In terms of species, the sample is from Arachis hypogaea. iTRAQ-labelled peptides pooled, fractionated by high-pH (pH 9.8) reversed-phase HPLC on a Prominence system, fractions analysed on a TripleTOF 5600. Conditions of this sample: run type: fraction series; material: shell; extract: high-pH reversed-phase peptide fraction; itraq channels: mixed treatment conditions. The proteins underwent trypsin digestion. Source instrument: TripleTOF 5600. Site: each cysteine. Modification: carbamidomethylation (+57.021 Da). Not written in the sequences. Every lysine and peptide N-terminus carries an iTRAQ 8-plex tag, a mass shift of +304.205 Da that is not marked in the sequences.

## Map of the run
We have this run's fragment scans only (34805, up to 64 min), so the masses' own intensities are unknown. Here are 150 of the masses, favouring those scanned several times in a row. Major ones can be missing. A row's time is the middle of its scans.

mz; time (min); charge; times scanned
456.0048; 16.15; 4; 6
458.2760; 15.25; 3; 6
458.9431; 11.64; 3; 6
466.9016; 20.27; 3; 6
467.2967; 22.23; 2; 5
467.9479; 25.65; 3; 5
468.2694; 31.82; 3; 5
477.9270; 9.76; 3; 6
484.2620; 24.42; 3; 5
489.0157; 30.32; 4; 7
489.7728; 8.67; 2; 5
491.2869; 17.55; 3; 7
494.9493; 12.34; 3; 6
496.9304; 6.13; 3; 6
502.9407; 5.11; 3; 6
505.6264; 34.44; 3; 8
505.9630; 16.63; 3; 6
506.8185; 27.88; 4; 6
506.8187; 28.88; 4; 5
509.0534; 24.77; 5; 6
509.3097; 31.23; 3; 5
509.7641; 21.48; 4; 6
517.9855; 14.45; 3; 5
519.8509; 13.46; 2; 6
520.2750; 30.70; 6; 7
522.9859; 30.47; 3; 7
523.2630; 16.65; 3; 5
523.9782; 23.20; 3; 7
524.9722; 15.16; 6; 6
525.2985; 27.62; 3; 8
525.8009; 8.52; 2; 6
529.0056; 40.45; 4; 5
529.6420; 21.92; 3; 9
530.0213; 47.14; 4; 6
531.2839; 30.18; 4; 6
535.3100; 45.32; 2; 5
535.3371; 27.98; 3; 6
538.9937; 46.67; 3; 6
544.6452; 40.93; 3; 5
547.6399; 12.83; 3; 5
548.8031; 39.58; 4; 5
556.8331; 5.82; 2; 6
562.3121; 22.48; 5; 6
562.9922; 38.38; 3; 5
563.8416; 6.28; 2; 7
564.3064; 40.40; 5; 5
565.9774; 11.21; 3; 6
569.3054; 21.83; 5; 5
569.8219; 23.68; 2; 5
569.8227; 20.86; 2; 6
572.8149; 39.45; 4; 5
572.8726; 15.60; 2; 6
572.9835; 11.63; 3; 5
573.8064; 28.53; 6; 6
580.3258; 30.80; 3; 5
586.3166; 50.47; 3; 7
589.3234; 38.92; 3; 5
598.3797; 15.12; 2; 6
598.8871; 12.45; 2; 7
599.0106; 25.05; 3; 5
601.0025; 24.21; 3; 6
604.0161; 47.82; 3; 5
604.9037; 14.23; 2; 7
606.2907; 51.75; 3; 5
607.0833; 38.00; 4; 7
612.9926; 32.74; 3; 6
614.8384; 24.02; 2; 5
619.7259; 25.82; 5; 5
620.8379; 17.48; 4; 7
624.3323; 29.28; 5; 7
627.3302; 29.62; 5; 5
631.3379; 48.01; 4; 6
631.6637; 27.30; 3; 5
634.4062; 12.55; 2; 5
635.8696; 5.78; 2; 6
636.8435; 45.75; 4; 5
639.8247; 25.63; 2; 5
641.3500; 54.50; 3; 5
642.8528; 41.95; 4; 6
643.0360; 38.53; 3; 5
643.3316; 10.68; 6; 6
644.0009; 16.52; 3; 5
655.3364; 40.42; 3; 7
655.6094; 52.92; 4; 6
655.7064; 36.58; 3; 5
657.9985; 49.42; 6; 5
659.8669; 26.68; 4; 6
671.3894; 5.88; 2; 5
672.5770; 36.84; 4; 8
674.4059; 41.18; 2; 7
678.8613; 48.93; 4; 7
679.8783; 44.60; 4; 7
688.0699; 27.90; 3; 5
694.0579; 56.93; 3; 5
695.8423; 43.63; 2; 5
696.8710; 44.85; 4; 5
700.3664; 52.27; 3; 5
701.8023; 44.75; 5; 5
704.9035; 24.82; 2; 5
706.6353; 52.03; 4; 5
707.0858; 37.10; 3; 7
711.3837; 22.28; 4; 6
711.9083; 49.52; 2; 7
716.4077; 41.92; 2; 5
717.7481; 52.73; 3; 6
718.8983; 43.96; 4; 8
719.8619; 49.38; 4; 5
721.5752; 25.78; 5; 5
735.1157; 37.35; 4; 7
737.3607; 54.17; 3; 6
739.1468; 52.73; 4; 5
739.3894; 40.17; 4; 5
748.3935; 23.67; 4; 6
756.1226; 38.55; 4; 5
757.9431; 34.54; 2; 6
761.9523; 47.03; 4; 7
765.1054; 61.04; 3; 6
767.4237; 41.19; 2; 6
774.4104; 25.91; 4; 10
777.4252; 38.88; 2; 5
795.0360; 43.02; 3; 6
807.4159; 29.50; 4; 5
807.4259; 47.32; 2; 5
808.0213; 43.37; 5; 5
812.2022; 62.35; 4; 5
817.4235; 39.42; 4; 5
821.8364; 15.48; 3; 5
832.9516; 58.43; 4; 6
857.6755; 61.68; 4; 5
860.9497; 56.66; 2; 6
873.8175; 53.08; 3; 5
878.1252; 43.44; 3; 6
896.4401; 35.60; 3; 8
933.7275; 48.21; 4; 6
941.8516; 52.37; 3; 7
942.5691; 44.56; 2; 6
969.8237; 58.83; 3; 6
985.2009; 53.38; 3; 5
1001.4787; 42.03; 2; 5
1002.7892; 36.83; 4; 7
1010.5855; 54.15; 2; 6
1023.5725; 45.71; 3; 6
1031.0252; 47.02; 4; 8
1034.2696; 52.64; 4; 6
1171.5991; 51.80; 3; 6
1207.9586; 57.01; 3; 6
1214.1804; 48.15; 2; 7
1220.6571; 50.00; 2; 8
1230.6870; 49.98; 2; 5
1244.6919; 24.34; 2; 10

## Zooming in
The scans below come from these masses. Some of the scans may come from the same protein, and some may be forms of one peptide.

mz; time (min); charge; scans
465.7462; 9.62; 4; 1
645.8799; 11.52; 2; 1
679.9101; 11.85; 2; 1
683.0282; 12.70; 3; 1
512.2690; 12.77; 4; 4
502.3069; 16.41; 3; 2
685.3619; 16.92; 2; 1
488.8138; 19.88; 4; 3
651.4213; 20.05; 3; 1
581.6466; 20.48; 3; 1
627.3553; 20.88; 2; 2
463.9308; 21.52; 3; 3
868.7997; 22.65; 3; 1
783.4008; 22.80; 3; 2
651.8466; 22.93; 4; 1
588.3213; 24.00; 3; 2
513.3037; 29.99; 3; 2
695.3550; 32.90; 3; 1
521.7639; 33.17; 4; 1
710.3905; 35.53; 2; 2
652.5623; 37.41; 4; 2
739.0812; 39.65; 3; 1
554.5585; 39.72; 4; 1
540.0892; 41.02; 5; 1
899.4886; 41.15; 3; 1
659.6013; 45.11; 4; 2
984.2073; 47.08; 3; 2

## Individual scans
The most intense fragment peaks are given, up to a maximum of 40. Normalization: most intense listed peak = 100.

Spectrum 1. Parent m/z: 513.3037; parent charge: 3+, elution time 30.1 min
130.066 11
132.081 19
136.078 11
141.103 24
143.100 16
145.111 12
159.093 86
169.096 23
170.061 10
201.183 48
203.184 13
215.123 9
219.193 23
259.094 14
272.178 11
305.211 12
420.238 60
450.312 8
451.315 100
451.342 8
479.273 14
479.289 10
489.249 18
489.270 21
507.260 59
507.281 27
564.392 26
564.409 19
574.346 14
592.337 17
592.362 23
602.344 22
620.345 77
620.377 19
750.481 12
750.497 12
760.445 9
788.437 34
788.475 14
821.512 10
Sequence: DSIPAWIK
Reliability: almost certain
Other contenders: -
From: 1,4-alpha-glucan-branching enzyme 1, chloroplastic/amyloplastic (Ahy_B06g083189, A0A444YPD7)
Assigned peaks:
ion	m/z
internal-PA-CO	141.103
imm W	159.093
internal-PA	169.096
whole tag	305.211
b_1	420.238
y_1	451.315
a_2	479.273
b_2-H2O	489.270
b_2	507.281
y_2	564.409
a_3	592.362
b_3-H2O	602.344
b_3	620.345
y_3	750.481
a_5	760.445
b_5	788.437
y_4	821.512

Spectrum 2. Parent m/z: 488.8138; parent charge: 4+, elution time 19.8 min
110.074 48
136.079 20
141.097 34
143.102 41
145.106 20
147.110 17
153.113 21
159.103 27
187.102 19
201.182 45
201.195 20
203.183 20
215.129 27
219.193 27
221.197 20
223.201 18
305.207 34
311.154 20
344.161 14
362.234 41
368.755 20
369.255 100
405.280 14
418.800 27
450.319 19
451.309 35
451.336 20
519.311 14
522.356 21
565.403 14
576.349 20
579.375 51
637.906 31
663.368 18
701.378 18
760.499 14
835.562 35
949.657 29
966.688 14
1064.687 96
Sequence: KVIDPLVGAK
Reliability: almost certain
Other contenders: -
From: Thioredoxin-like fold domain-containing protein (Ahy_A08g037688, A0A445BRG8)
Assigned peaks:
ion	m/z
b_1++	369.255
b_2++	418.800
y_1	451.309
y_2	522.356
y_3	579.375
b_6++	637.906
b_3	949.657
b_4	1064.687

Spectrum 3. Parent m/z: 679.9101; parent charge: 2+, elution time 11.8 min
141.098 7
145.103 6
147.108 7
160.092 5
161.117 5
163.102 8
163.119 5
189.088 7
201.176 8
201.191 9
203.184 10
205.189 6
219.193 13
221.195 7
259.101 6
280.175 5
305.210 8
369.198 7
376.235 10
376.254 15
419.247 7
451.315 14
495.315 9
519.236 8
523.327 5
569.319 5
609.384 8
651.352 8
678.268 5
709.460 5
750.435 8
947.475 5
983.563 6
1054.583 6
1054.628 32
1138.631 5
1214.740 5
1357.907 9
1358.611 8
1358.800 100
Sequence: AFQVGTK
Reliability: highly likely
Other contenders: -
From: Germin-like protein (OxOxl, A7LIS6)
Assigned peaks:
ion	m/z
whole tag	305.210
b_1	376.254
y_1	451.315
a_2	495.315
b_2	523.327
y_3	609.384
b_4	750.435
y_6	983.563

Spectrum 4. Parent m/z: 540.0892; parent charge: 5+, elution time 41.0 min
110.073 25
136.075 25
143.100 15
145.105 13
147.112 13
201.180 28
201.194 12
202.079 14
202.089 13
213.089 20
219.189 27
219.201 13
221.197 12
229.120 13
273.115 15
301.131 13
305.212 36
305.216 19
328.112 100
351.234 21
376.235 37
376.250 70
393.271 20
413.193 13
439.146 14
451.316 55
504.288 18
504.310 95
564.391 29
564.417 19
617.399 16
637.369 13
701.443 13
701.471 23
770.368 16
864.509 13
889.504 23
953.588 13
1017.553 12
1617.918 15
Sequence: AQISNAQPDDLIDFYHLK
Reliability: highly likely
Other contenders: -
From: Coatomer subunit beta (Ahy_B09g094594, A0A444XBN7)
Assigned peaks:
ion	m/z
imm H	110.073
imm Y	136.075
whole tag	305.212
internal-PDD	328.112
y_3++	351.234
b_1	376.250
y_1	451.316
b_2	504.310
b_3	617.399
y_3	701.471
y_4	864.509
b_6	889.504
b_7	1017.553

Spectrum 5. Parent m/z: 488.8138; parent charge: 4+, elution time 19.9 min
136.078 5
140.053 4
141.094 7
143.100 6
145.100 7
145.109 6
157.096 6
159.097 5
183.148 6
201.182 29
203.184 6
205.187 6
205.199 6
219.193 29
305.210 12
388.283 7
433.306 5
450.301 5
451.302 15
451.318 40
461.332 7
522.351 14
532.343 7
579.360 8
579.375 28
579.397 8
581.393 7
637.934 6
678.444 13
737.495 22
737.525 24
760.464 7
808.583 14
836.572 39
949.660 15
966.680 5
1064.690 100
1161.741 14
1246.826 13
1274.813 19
The same precursor as scan 2 and at about the same time. Shared peaks include that scan's b_3, b_4, y_1, y_2 and y_3.
Sequence: KVIDPLVGAK
Reliability: almost certain
Other contenders: -
From: Thioredoxin-like fold domain-containing protein (Ahy_A08g037688, A0A445BRG8)
Assigned peaks:
ion	m/z
internal-VG	157.096
whole tag	305.210
y_1-H2O	433.306
y_1	451.318
y_2	522.351
y_3	579.375
y_4	678.444
a_2	808.583
b_2	836.572
b_3	949.660
b_4	1064.690
b_5	1161.741
a_6	1246.826
b_6	1274.813

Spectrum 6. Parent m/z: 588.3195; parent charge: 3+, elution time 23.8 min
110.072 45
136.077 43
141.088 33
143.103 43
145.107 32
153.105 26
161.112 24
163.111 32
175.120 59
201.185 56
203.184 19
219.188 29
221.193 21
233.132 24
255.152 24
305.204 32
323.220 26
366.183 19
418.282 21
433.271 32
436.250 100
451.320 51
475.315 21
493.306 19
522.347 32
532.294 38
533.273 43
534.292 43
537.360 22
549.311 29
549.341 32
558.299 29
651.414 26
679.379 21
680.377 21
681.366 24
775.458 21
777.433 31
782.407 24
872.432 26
Sequence: MLLDNGQEHVFR
Reliability: about even
Other contenders: -
From: UTP-monosaccharide-1-phosphate uridylyltransferase (Ahy_A08g038181, A0A445BST8), if the peptide is right
Assigned peaks:
ion	m/z
imm H	110.072
y_1	175.120
b_1	436.250
b_2	549.341
b_4	777.433
y_7	872.432

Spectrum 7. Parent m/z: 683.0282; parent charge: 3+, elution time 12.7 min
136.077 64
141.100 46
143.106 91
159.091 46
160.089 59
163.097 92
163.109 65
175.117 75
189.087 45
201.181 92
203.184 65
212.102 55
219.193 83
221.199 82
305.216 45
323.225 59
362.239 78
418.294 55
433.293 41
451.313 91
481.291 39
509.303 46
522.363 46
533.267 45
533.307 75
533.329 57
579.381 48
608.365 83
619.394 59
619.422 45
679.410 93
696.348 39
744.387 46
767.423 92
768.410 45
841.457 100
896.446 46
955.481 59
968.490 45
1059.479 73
Sequence: IDYAPGGLNPPHTHPR at M+1
Reliability: highly likely
Other contenders: -
From: Germin-like protein (OxOxl, A7LIS6)
Assigned peaks:
ion	m/z
imm Y	136.077
y_1	175.117
internal-PGG	212.102
b_1	418.294
b_2	533.329
y_6	744.387
b_4	767.423
y_7	841.457
y_8	955.481

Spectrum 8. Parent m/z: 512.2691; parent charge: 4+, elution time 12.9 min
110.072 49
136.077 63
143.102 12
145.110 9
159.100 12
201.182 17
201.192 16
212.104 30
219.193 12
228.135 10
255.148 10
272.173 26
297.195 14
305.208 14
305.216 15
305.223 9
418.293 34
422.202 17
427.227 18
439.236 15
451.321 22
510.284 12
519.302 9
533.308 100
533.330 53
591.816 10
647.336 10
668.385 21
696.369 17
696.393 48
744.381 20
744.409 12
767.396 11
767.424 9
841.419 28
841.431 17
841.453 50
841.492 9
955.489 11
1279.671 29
Sequence: IDYAPGGLNPPHTHPR
Reliability: almost certain
Other contenders: -
From: Germin-like protein (OxOxl, A7LIS6)
Assigned peaks:
ion	m/z
imm H	110.072
imm Y	136.077
internal-NP	212.104
internal-LN	228.135
y_2-NH3	255.148
y_2	272.173
whole tag	305.216
b_1	418.293
y_12+++	427.227
y_4	510.284
b_2	533.330
y_11++	591.816
y_5	647.336
a_3	668.385
b_3	696.393
y_6	744.381
b_4	767.424
y_7	841.453
y_8	955.489
y_12	1279.671

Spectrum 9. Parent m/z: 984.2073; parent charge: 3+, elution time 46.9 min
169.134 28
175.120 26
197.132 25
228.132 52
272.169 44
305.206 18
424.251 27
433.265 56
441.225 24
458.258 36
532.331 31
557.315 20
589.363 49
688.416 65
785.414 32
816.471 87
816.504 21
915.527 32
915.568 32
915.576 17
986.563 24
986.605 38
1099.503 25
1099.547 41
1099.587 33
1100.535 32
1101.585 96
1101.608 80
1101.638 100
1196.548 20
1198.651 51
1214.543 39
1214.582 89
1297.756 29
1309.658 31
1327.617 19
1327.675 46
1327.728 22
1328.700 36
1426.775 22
Sequence: QVGVQVADPVVQVLN[+0.9840]GQEVEVWPR
Reliability: highly likely
Other contenders: -
From: UTP-monosaccharide-1-phosphate uridylyltransferase (Ahy_A08g038181, A0A445BST8)
Assigned peaks:
ion	m/z
y_1	175.120
internal-VQ	228.132
y_2	272.169
b_1	433.265
y_3-NH3	441.225
y_3	458.258
b_2	532.331
y_4	557.315
b_3	589.363
b_4	688.416
b_5	816.504
b_6	915.568
b_7	986.605
y_9	1099.547
b_8	1101.608
y_10-H2O	1196.548
b_9	1198.651
y_10	1214.582
b_10	1297.756
y_11-H2O	1309.658
y_11	1327.675

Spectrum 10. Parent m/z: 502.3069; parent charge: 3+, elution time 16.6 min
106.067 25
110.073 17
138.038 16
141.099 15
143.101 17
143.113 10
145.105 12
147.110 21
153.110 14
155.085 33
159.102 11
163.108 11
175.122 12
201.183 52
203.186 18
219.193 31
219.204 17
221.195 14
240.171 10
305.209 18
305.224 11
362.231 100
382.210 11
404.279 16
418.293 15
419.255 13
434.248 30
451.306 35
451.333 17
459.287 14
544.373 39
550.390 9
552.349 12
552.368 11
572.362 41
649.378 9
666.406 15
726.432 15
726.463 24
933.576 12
Sequence: GPIPGINTK
Reliability: about even
Other contenders: GPLPGINTK (about even)
From: lactoylglutathione lyase (Ahy_A03g014445, A0A445DY22)
Assigned peaks (best match):
ion	m/z
whole tag	305.209
b_1	362.231
internal-PGIN	382.210
b_2	459.287
a_3	544.373
y_2	552.368
b_3	572.362
y_3-NH3	649.378
y_3	666.406
b_5	726.432
y_6	933.576

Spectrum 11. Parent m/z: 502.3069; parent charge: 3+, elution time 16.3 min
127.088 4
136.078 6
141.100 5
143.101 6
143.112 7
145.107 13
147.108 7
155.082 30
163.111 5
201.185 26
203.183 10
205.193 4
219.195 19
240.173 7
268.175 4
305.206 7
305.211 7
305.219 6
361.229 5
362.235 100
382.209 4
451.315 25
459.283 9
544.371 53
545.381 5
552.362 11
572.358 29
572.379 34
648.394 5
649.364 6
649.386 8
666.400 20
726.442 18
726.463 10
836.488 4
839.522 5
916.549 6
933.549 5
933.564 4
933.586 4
Sequence: GPIPGINTK
Reliability: about even
Other contenders: GPLPGINTK (about even)
From: lactoylglutathione lyase (Ahy_A03g014445, A0A445DY22)
Assigned peaks (best match):
ion	m/z
internal-PG-CO	127.088
internal-PG	155.082
y_2-NH3++	268.175
whole tag	305.211
b_1	362.235
internal-PGIN	382.209
y_1	451.315
b_2	459.283
a_3	544.371
y_2	552.362
y_8++	572.358
b_3	572.379
y_3-H2O	648.394
y_3-NH3	649.386
y_3	666.400
b_5	726.442
b_6	839.522
y_6-NH3	916.549
y_6	933.564

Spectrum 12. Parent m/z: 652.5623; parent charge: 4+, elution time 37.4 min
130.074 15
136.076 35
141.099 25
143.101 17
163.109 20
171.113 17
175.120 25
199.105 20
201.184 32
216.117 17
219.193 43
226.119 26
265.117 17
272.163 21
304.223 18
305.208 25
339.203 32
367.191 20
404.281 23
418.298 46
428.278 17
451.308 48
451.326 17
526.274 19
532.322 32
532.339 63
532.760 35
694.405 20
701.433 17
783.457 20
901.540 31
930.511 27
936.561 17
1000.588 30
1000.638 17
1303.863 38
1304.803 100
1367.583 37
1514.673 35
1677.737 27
Sequence: LNPTAEYFTSDGWYDDRPR
Reliability: highly likely
Other contenders: -
From: 1,4-alpha-glucan-branching enzyme 1, chloroplastic/amyloplastic (Ahy_B06g083189, A0A444YPD7)
Assigned peaks:
ion	m/z
imm Y	136.076
y_1	175.120
b_1	418.298
y_3	428.278
y_4-NH3	526.274
b_2	532.339
b_5-H2O	783.457
b_6	930.511
y_11	1367.583
y_12	1514.673
y_13	1677.737

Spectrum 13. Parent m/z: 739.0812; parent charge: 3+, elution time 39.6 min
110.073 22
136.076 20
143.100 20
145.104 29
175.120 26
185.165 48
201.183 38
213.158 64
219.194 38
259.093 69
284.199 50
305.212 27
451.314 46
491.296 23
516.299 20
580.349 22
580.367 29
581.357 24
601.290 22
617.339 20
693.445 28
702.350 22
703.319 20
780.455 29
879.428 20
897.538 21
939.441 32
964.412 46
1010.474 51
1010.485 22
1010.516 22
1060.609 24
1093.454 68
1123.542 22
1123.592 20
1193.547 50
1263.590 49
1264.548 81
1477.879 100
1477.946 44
Sequence: SVFGEDALVNVSIEK
Reliability: highly likely
Other contenders: -
From: Coatomer subunit beta (Ahy_B09g094594, A0A444XBN7)
Assigned peaks:
ion	m/z
whole tag	305.212
y_1	451.314
y_2	580.367
y_3	693.445
b_7	1010.516
b_8	1123.592

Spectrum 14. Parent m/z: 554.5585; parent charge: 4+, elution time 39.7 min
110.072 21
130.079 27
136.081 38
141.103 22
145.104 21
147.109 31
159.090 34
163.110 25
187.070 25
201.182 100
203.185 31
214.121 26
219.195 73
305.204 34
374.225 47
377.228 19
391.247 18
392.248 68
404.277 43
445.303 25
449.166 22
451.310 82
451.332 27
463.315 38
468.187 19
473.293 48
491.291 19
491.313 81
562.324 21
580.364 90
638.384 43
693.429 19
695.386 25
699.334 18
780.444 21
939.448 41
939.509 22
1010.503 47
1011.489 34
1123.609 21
Same neutral mass as scan 13, at another charge and at about the same time. Shared peaks include that scan's b_7, b_8, y_1 and y_2.
Sequence: SVFGEDALVNVSIEK
Reliability: almost certain
Other contenders: -
From: Coatomer subunit beta (Ahy_B09g094594, A0A444XBN7)
Assigned peaks:
ion	m/z
b_1	392.248
internal-FGED	449.166
y_1	451.310
a_2	463.315
b_2-H2O	473.293
b_2	491.313
y_2	580.364
b_3	638.384
y_12-H2O++	780.444
b_7	1010.503
b_8	1123.609

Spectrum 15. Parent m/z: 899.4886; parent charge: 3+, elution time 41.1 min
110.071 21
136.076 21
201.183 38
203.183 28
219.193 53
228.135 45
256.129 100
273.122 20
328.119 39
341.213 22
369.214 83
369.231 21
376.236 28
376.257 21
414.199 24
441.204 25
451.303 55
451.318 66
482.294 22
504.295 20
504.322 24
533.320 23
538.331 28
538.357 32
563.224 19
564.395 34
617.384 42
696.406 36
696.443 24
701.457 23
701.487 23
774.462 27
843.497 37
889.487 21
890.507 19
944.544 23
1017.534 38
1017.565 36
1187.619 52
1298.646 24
The same neutral mass as scan 4, at another charge and at about the same time. The peaks in common include scan 4's b_1, b_3, b_7, y_1 and y_3.
Sequence: AQISNAQPDDLIDFYHLK
Reliability: highly likely
Other contenders: -
From: Coatomer subunit beta (Ahy_B09g094594, A0A444XBN7)
Assigned peaks:
ion	m/z
imm H	110.071
imm Y	136.076
b_1	376.257
y_1	451.318
y_2	564.395
b_3	617.384
y_3	701.457
b_7	1017.565

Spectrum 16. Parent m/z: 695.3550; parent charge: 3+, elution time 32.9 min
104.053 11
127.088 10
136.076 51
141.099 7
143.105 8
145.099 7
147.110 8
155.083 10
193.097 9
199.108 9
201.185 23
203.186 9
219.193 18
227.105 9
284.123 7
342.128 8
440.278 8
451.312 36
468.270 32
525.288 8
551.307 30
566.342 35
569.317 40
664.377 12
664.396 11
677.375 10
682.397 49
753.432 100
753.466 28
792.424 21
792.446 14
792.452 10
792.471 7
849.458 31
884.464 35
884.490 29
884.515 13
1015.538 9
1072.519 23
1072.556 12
Sequence: YTIAMMGYGPEDK
Reliability: almost certain
Other contenders: -
From: lactoylglutathione lyase (Ahy_A03g014445, A0A445DY22)
Assigned peaks:
ion	m/z
imm M	104.053
imm Y	136.076
internal-GPE	284.123
internal-PED	342.128
a_1	440.278
y_1	451.312
b_1	468.270
b_2-H2O	551.307
y_2	566.342
b_2	569.317
b_3-H2O	664.396
y_3-H2O	677.375
b_3	682.397
b_4	753.432
y_4	792.446
y_5	849.458
b_5	884.490
b_6	1015.538
b_7	1072.556

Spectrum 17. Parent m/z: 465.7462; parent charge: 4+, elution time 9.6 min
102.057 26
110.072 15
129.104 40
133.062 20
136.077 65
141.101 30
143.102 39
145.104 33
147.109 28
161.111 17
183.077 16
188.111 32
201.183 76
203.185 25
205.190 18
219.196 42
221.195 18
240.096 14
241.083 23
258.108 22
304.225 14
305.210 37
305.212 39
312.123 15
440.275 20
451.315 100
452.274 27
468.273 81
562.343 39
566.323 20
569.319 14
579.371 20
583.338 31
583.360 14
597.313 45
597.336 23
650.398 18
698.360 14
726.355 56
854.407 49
Sequence: YEEAGVQEAQK
Reliability: almost certain
Other contenders: -
From: UTP-monosaccharide-1-phosphate uridylyltransferase (Ahy_A08g038181, A0A445BST8)
Assigned peaks:
ion	m/z
imm Y	136.077
internal-EAG-H2O	240.096
internal-EAG	258.108
whole tag	305.210
a_1	440.275
y_1	451.315
b_1	468.273
y_2-NH3	562.343
a_2	569.319
y_2	579.371
b_2	597.313
a_3	698.360
b_3	726.355
b_5	854.407

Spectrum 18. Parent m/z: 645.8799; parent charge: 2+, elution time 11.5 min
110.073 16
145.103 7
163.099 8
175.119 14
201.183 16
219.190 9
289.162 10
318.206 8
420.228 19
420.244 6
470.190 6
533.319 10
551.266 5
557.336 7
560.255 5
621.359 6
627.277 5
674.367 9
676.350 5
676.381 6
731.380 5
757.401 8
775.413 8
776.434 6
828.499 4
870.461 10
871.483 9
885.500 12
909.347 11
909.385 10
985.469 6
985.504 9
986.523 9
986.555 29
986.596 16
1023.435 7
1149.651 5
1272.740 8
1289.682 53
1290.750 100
Sequence: TGGTLPITAR
Reliability: highly likely
Other contenders: -
From: DNA replication licensing factor MCM3 (Ahy_A03g010419, A0A445DM54)
Assigned peaks:
ion	m/z
y_1	175.119
y_5	557.336
b_4	621.359
y_8	828.499
y_9	885.500

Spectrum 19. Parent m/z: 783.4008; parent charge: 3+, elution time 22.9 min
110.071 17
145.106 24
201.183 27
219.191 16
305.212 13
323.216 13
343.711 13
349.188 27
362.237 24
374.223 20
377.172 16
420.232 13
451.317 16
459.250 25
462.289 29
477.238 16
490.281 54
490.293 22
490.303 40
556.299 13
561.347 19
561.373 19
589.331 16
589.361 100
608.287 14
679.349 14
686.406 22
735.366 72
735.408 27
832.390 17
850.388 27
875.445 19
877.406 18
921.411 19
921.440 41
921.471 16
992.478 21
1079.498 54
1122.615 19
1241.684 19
Sequence: GQVPPPGAGGFSAADGGPTTFR
Reliability: highly likely
Other contenders: -
From: J domain-containing protein (Ahy_A02g006731, A0A445EB96)
Assigned peaks:
ion	m/z
whole tag	305.212
internal-PPPG	349.188
b_1	362.237
a_2	462.289
b_2	490.293
a_3	561.373
b_3	589.361
b_4	686.406
y_7	735.366
y_8-H2O	832.390
y_9	921.440
y_10	992.478
y_11	1079.498
b_10	1122.615

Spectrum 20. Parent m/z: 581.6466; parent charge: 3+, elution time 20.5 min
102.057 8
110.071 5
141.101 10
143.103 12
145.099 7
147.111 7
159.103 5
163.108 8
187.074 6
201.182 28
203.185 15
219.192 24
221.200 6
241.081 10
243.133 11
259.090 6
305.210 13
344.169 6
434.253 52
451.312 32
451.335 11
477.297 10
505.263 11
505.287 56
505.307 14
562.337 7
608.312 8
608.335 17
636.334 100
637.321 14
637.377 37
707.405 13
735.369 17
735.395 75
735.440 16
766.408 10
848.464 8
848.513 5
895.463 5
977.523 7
Sequence: EAMVLEEGEK
Reliability: almost certain
Other contenders: -
From: UDP-glycosyltransferase (Ahy_A02g009813, A0A445EI50)
Assigned peaks:
ion	m/z
internal-EE-H2O	241.081
internal-LE	243.133
internal-EE	259.090
whole tag	305.210
b_1	434.253
y_1	451.312
a_2	477.297
b_2	505.287
a_3	608.335
b_3	636.334
y_3	637.377
a_4	707.405
b_4	735.395
y_4	766.408
y_5	895.463
b_6	977.523

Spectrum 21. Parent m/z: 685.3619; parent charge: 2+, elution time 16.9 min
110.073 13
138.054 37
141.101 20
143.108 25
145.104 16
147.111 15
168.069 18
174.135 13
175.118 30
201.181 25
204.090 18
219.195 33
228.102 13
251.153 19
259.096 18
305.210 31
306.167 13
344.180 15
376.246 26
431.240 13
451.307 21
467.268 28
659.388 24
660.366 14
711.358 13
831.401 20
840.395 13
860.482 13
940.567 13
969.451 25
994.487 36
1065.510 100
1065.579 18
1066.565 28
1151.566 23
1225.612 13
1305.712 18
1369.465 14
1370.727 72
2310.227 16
Sequence: AYGDEELIR
Reliability: more likely than not
Other contenders: -
From: Annexin (Ahy_B03g062254, A0A444ZTI1), if the peptide is right
Assigned peaks:
ion	m/z
y_1	175.118
whole tag	305.210
b_1	376.246
b_4	711.358
b_5	840.395
b_6	969.451
y_8	994.487

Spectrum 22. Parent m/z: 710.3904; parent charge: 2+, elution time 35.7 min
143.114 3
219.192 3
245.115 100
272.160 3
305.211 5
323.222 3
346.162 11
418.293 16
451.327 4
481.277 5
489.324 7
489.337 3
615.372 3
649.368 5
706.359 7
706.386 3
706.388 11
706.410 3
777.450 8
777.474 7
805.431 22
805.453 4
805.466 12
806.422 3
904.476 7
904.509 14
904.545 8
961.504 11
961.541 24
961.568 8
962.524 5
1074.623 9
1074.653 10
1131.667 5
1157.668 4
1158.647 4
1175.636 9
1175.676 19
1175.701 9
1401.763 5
Sequence: LACGVVGLTPE
Reliability: almost certain
Other contenders: -
From: Superoxide dismutase [Cu-Zn] (Ahy_A08g039384, A0A445BW45)
Assigned peaks:
ion	m/z
y_2	245.115
internal-GLT	272.160
whole tag	305.211
y_3	346.162
b_1	418.293
b_2	489.337
b_3	649.368
b_4	706.386
b_5	805.453
b_6	904.509
b_7	961.541
b_8	1074.623
b_9-H2O	1157.668
b_9	1175.676

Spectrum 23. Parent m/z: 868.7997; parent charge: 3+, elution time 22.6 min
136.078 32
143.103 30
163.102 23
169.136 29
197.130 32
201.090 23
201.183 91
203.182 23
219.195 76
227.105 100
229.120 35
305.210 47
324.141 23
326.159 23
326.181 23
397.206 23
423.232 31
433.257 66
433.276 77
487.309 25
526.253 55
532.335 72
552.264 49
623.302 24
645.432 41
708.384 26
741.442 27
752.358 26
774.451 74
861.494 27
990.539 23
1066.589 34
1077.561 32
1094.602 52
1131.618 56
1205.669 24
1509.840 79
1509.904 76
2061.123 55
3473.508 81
Sequence: QVLESESKPEPVEAEVEP
Reliability: highly likely
Other contenders: -
From: 1,4-alpha-glucan-branching enzyme 1, chloroplastic/amyloplastic (Ahy_B06g083189, A0A444YPD7)
Assigned peaks:
ion	m/z
y_2-H2O	227.105
whole tag	305.210
internal-PVEA	397.206
b_1	433.276
y_5-H2O	526.253
b_2	532.335
internal-PEPVE	552.264
internal-PEPVEA	623.302
b_3	645.432
b_5	861.494
b_6	990.539
b_14++	1066.589
b_7	1077.561
y_11-H2O	1509.840
b_13	2061.123

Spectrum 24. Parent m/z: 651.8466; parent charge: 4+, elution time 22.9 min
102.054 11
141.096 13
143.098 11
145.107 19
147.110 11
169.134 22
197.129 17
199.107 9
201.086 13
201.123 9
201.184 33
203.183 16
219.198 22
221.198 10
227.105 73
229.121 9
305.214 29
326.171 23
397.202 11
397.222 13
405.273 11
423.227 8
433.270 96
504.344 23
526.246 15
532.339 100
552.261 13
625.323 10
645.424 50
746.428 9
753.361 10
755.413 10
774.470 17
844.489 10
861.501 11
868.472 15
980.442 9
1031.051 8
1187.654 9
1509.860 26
The same neutral mass as scan 23, in a different charge state and at about the same time. The peaks in common include scan 23's b_1, b_2, b_3 and b_5.
Sequence: QVLESESKPEPVEAEVEP
Reliability: highly likely
Other contenders: -
From: 1,4-alpha-glucan-branching enzyme 1, chloroplastic/amyloplastic (Ahy_B06g083189, A0A444YPD7)
Assigned peaks:
ion	m/z
imm E	102.054
internal-PV-CO	169.134
internal-PV	197.129
internal-EA	201.086
y_2-H2O	227.105
whole tag	305.214
y_3-H2O	326.171
a_1	405.273
b_1	433.270
a_2	504.344
y_5-H2O	526.246
b_2	532.339
internal-PVEAEV	625.323
b_3	645.424
b_8-H2O++	746.428
y_11-H2O++	755.413
b_4	774.470
b_5	861.501
b_10++	868.472
y_9-H2O	980.442
b_13++	1031.051
b_8	1509.860

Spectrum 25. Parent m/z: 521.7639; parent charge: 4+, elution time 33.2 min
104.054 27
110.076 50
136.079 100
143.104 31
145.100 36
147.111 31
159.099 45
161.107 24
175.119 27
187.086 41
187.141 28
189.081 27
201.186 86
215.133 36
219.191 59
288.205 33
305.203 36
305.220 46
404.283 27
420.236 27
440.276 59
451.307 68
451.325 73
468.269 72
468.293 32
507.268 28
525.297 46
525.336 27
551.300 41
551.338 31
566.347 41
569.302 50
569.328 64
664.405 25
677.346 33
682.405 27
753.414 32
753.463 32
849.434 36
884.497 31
The same neutral mass as scan 16, at another charge and at about the same time. Shared peaks include that scan's b_1, b_2, b_3, b_5 and y_2.
Sequence: YTIAMMGYGPEDK
Reliability: almost certain
Other contenders: -
From: lactoylglutathione lyase (Ahy_A03g014445, A0A445DY22)
Assigned peaks:
ion	m/z
imm M	104.054
imm Y	136.079
a_1	440.276
y_1	451.325
b_1	468.269
y_2	566.347
b_2	569.328
b_3-H2O	664.405
b_3	682.405
b_4	753.463
b_5	884.497

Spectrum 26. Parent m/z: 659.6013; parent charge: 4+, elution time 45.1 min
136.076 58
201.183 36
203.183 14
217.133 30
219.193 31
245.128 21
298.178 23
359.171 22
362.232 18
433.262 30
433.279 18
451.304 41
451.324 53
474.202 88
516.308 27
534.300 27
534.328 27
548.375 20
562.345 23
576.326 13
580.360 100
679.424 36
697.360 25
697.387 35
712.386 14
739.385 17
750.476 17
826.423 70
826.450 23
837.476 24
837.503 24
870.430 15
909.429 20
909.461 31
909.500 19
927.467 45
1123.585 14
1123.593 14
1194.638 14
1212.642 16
Sequence: no reliable match

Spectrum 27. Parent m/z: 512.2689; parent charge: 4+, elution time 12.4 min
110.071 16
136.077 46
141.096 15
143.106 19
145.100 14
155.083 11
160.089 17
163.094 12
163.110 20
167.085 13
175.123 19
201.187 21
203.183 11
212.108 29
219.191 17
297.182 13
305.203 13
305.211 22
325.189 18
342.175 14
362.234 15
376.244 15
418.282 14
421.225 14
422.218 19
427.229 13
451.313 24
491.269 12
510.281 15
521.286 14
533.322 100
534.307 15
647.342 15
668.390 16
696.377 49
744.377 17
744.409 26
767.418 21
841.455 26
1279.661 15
The same precursor as scan 8 and at about the same time. Shared peaks include scan 8's b_3, b_4, y_4, y_5, y_6, y_7, y_12 and y_12+++.
Sequence: IDYAPGGLNPPHTHPR
Reliability: highly likely
Other contenders: -
From: Germin-like protein (OxOxl, A7LIS6)
Assigned peaks:
ion	m/z
imm H	110.071
imm Y	136.077
internal-PG	155.083
whole tag	305.211
internal-LNP	325.189
internal-GGLN	342.175
y_7++	421.225
y_12+++	427.229
y_4	510.281
b_2	533.322
y_5	647.342
a_3	668.390
b_3	696.377
y_6	744.377
b_4	767.418
y_7	841.455
y_12	1279.661

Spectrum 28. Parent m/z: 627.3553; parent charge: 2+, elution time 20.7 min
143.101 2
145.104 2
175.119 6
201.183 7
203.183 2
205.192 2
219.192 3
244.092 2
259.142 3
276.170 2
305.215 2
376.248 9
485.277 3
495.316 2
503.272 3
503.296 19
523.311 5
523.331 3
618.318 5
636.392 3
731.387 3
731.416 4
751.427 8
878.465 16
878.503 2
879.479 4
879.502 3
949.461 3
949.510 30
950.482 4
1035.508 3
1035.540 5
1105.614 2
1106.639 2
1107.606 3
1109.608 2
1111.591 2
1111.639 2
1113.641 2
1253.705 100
Sequence: AFIDQVTR
Reliability: almost certain
Other contenders: -
From: UTP-monosaccharide-1-phosphate uridylyltransferase (Ahy_A08g038181, A0A445BST8)
Assigned peaks:
ion	m/z
y_1	175.119
y_2-NH3	259.142
y_2	276.170
b_1	376.248
y_4-H2O	485.277
a_2	495.316
y_4	503.296
b_2	523.311
y_5	618.318
b_3	636.392
y_6	731.416
b_4	751.427
y_7	878.465
b_5	879.479
prec	1253.705

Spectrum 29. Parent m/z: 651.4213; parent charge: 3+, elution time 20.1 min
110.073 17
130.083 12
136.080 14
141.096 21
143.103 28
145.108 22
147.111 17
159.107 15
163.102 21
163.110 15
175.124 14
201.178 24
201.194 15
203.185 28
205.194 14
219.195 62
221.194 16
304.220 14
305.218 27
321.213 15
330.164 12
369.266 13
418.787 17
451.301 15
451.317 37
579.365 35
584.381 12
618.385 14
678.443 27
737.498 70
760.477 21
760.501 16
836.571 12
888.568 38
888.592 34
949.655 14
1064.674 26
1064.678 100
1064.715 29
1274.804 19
The same neutral mass as scan 2, in a different charge state and at about the same time. Recurring here: that scan's b_3, b_4, y_1 and y_3.
Sequence: KVIDPLVGAK
Reliability: almost certain
Other contenders: -
From: Thioredoxin-like fold domain-containing protein (Ahy_A08g037688, A0A445BRG8)
Assigned peaks:
ion	m/z
b_1++	369.266
b_2++	418.787
y_1	451.317
y_3	579.365
y_4	678.443
b_1	737.498
b_2	836.571
y_6	888.592
b_3	949.655
b_4	1064.678
b_6	1274.804

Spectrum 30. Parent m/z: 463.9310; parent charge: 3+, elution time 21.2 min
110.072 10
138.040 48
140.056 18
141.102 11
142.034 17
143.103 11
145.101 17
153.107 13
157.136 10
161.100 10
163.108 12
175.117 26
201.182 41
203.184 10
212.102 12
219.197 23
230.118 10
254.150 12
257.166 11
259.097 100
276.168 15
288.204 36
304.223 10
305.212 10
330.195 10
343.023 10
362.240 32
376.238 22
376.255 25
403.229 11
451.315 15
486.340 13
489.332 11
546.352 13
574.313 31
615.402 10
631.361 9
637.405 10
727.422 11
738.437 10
Sequence: ALSSPNLDIR
Reliability: almost certain
Other contenders: -
From: Coatomer subunit beta (Ahy_B09g094594, A0A444XBN7)
Assigned peaks:
ion	m/z
y_1	175.117
y_2	288.204
whole tag	305.212
b_1	376.255
y_3	403.229
b_2	489.332
y_6	727.422

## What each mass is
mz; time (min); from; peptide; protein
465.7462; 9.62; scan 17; YEEAGVQEAQK; UTP-monosaccharide-1-phosphate uridylyltransferase (A0A445BST8)
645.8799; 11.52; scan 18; TGGTLPITAR; DNA replication licensing factor MCM3 (A0A445DM54)
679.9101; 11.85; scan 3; AFQVGTK; OxOxl
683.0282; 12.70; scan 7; IDYAPGGLNPPHTHPR at M+1; OxOxl
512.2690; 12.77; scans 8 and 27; IDYAPGGLNPPHTHPR; OxOxl
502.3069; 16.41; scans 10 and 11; GPIPGINTK (I or L uncertain); lactoylglutathione lyase (A0A445DY22)
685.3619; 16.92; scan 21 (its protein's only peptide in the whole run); AYGDEELIR (uncertain); Annexin (A0A444ZTI1), if the peptide is right (rests on one peptide)
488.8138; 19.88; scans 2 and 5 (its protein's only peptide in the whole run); KVIDPLVGAK; Thioredoxin-like fold domain-containing protein (A0A445BRG8) (rests on one peptide)
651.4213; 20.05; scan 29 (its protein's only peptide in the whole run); KVIDPLVGAK; Thioredoxin-like fold domain-containing protein (A0A445BRG8) (rests on one peptide)
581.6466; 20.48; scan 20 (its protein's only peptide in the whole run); EAMVLEEGEK; UDP-glycosyltransferase (A0A445EI50) (rests on one peptide)
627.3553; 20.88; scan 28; AFIDQVTR; UTP-monosaccharide-1-phosphate uridylyltransferase (A0A445BST8)
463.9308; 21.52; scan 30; ALSSPNLDIR; Coatomer subunit beta (A0A444XBN7)
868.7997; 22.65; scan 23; QVLESESKPEPVEAEVEP; 1,4-alpha-glucan-branching enzyme 1, chloroplastic/amyloplastic (A0A444YPD7)
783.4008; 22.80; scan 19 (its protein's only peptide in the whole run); GQVPPPGAGGFSAADGGPTTFR; J domain-containing protein (A0A445EB96) (rests on one peptide)
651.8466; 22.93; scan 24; QVLESESKPEPVEAEVEP; 1,4-alpha-glucan-branching enzyme 1, chloroplastic/amyloplastic (A0A444YPD7)
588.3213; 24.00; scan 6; MLLDNGQEHVFR (only a guess); UTP-monosaccharide-1-phosphate uridylyltransferase (A0A445BST8), if the peptide is right
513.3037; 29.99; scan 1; DSIPAWIK; 1,4-alpha-glucan-branching enzyme 1, chloroplastic/amyloplastic (A0A444YPD7)
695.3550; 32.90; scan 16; YTIAMMGYGPEDK; lactoylglutathione lyase (A0A445DY22)
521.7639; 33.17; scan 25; YTIAMMGYGPEDK; lactoylglutathione lyase (A0A445DY22)
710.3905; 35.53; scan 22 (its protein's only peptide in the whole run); LACGVVGLTPE; Superoxide dismutase [Cu-Zn] (A0A445BW45) (rests on one peptide)
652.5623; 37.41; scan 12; LNPTAEYFTSDGWYDDRPR; 1,4-alpha-glucan-branching enzyme 1, chloroplastic/amyloplastic (A0A444YPD7)
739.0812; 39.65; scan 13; SVFGEDALVNVSIEK; Coatomer subunit beta (A0A444XBN7)
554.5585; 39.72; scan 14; SVFGEDALVNVSIEK; Coatomer subunit beta (A0A444XBN7)
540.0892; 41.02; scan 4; AQISNAQPDDLIDFYHLK; Coatomer subunit beta (A0A444XBN7)
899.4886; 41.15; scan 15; AQISNAQPDDLIDFYHLK; Coatomer subunit beta (A0A444XBN7)
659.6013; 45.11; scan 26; no label; -
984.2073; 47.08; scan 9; QVGVQVADPVVQVLN[+0.9840]GQEVEVWPR; UTP-monosaccharide-1-phosphate uridylyltransferase (A0A445BST8)

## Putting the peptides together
- Scans 1, 12, 23 and 24: 3 peptides of 1,4-alpha-glucan-branching enzyme 1, chloroplastic/amyloplastic (Ahy_B06g083189, A0A444YPD7). These scans cover residues 291-298, 811-829 and 873-890 of its 890 residues.
- Scans 3, 7, 8 and 27: 2 peptides of Germin-like protein (OxOxl, A7LIS6). These scans cover residues 98-113 and 200-206 of its 219 residues.
- Scans 4, 13, 14, 15 and 30: 3 peptides of Coatomer subunit beta (Ahy_B09g094594, A0A444XBN7). These scans cover residues 324-333, 664-681 and 927-941 of its 976 residues.
- Scans 9, 17 and 28: 3 peptides of UTP-monosaccharide-1-phosphate uridylyltransferase (Ahy_A08g038181, A0A445BST8). These scans cover residues 47-54, 107-117 and 465-488 of its 612 residues. Scan 6 may belong here too.
- Scans 10, 11, 16 and 25: 2 peptides of lactoylglutathione lyase (Ahy_A03g014445, A0A445DY22). These scans cover residues 272-284 and 334-342 of its 367 residues.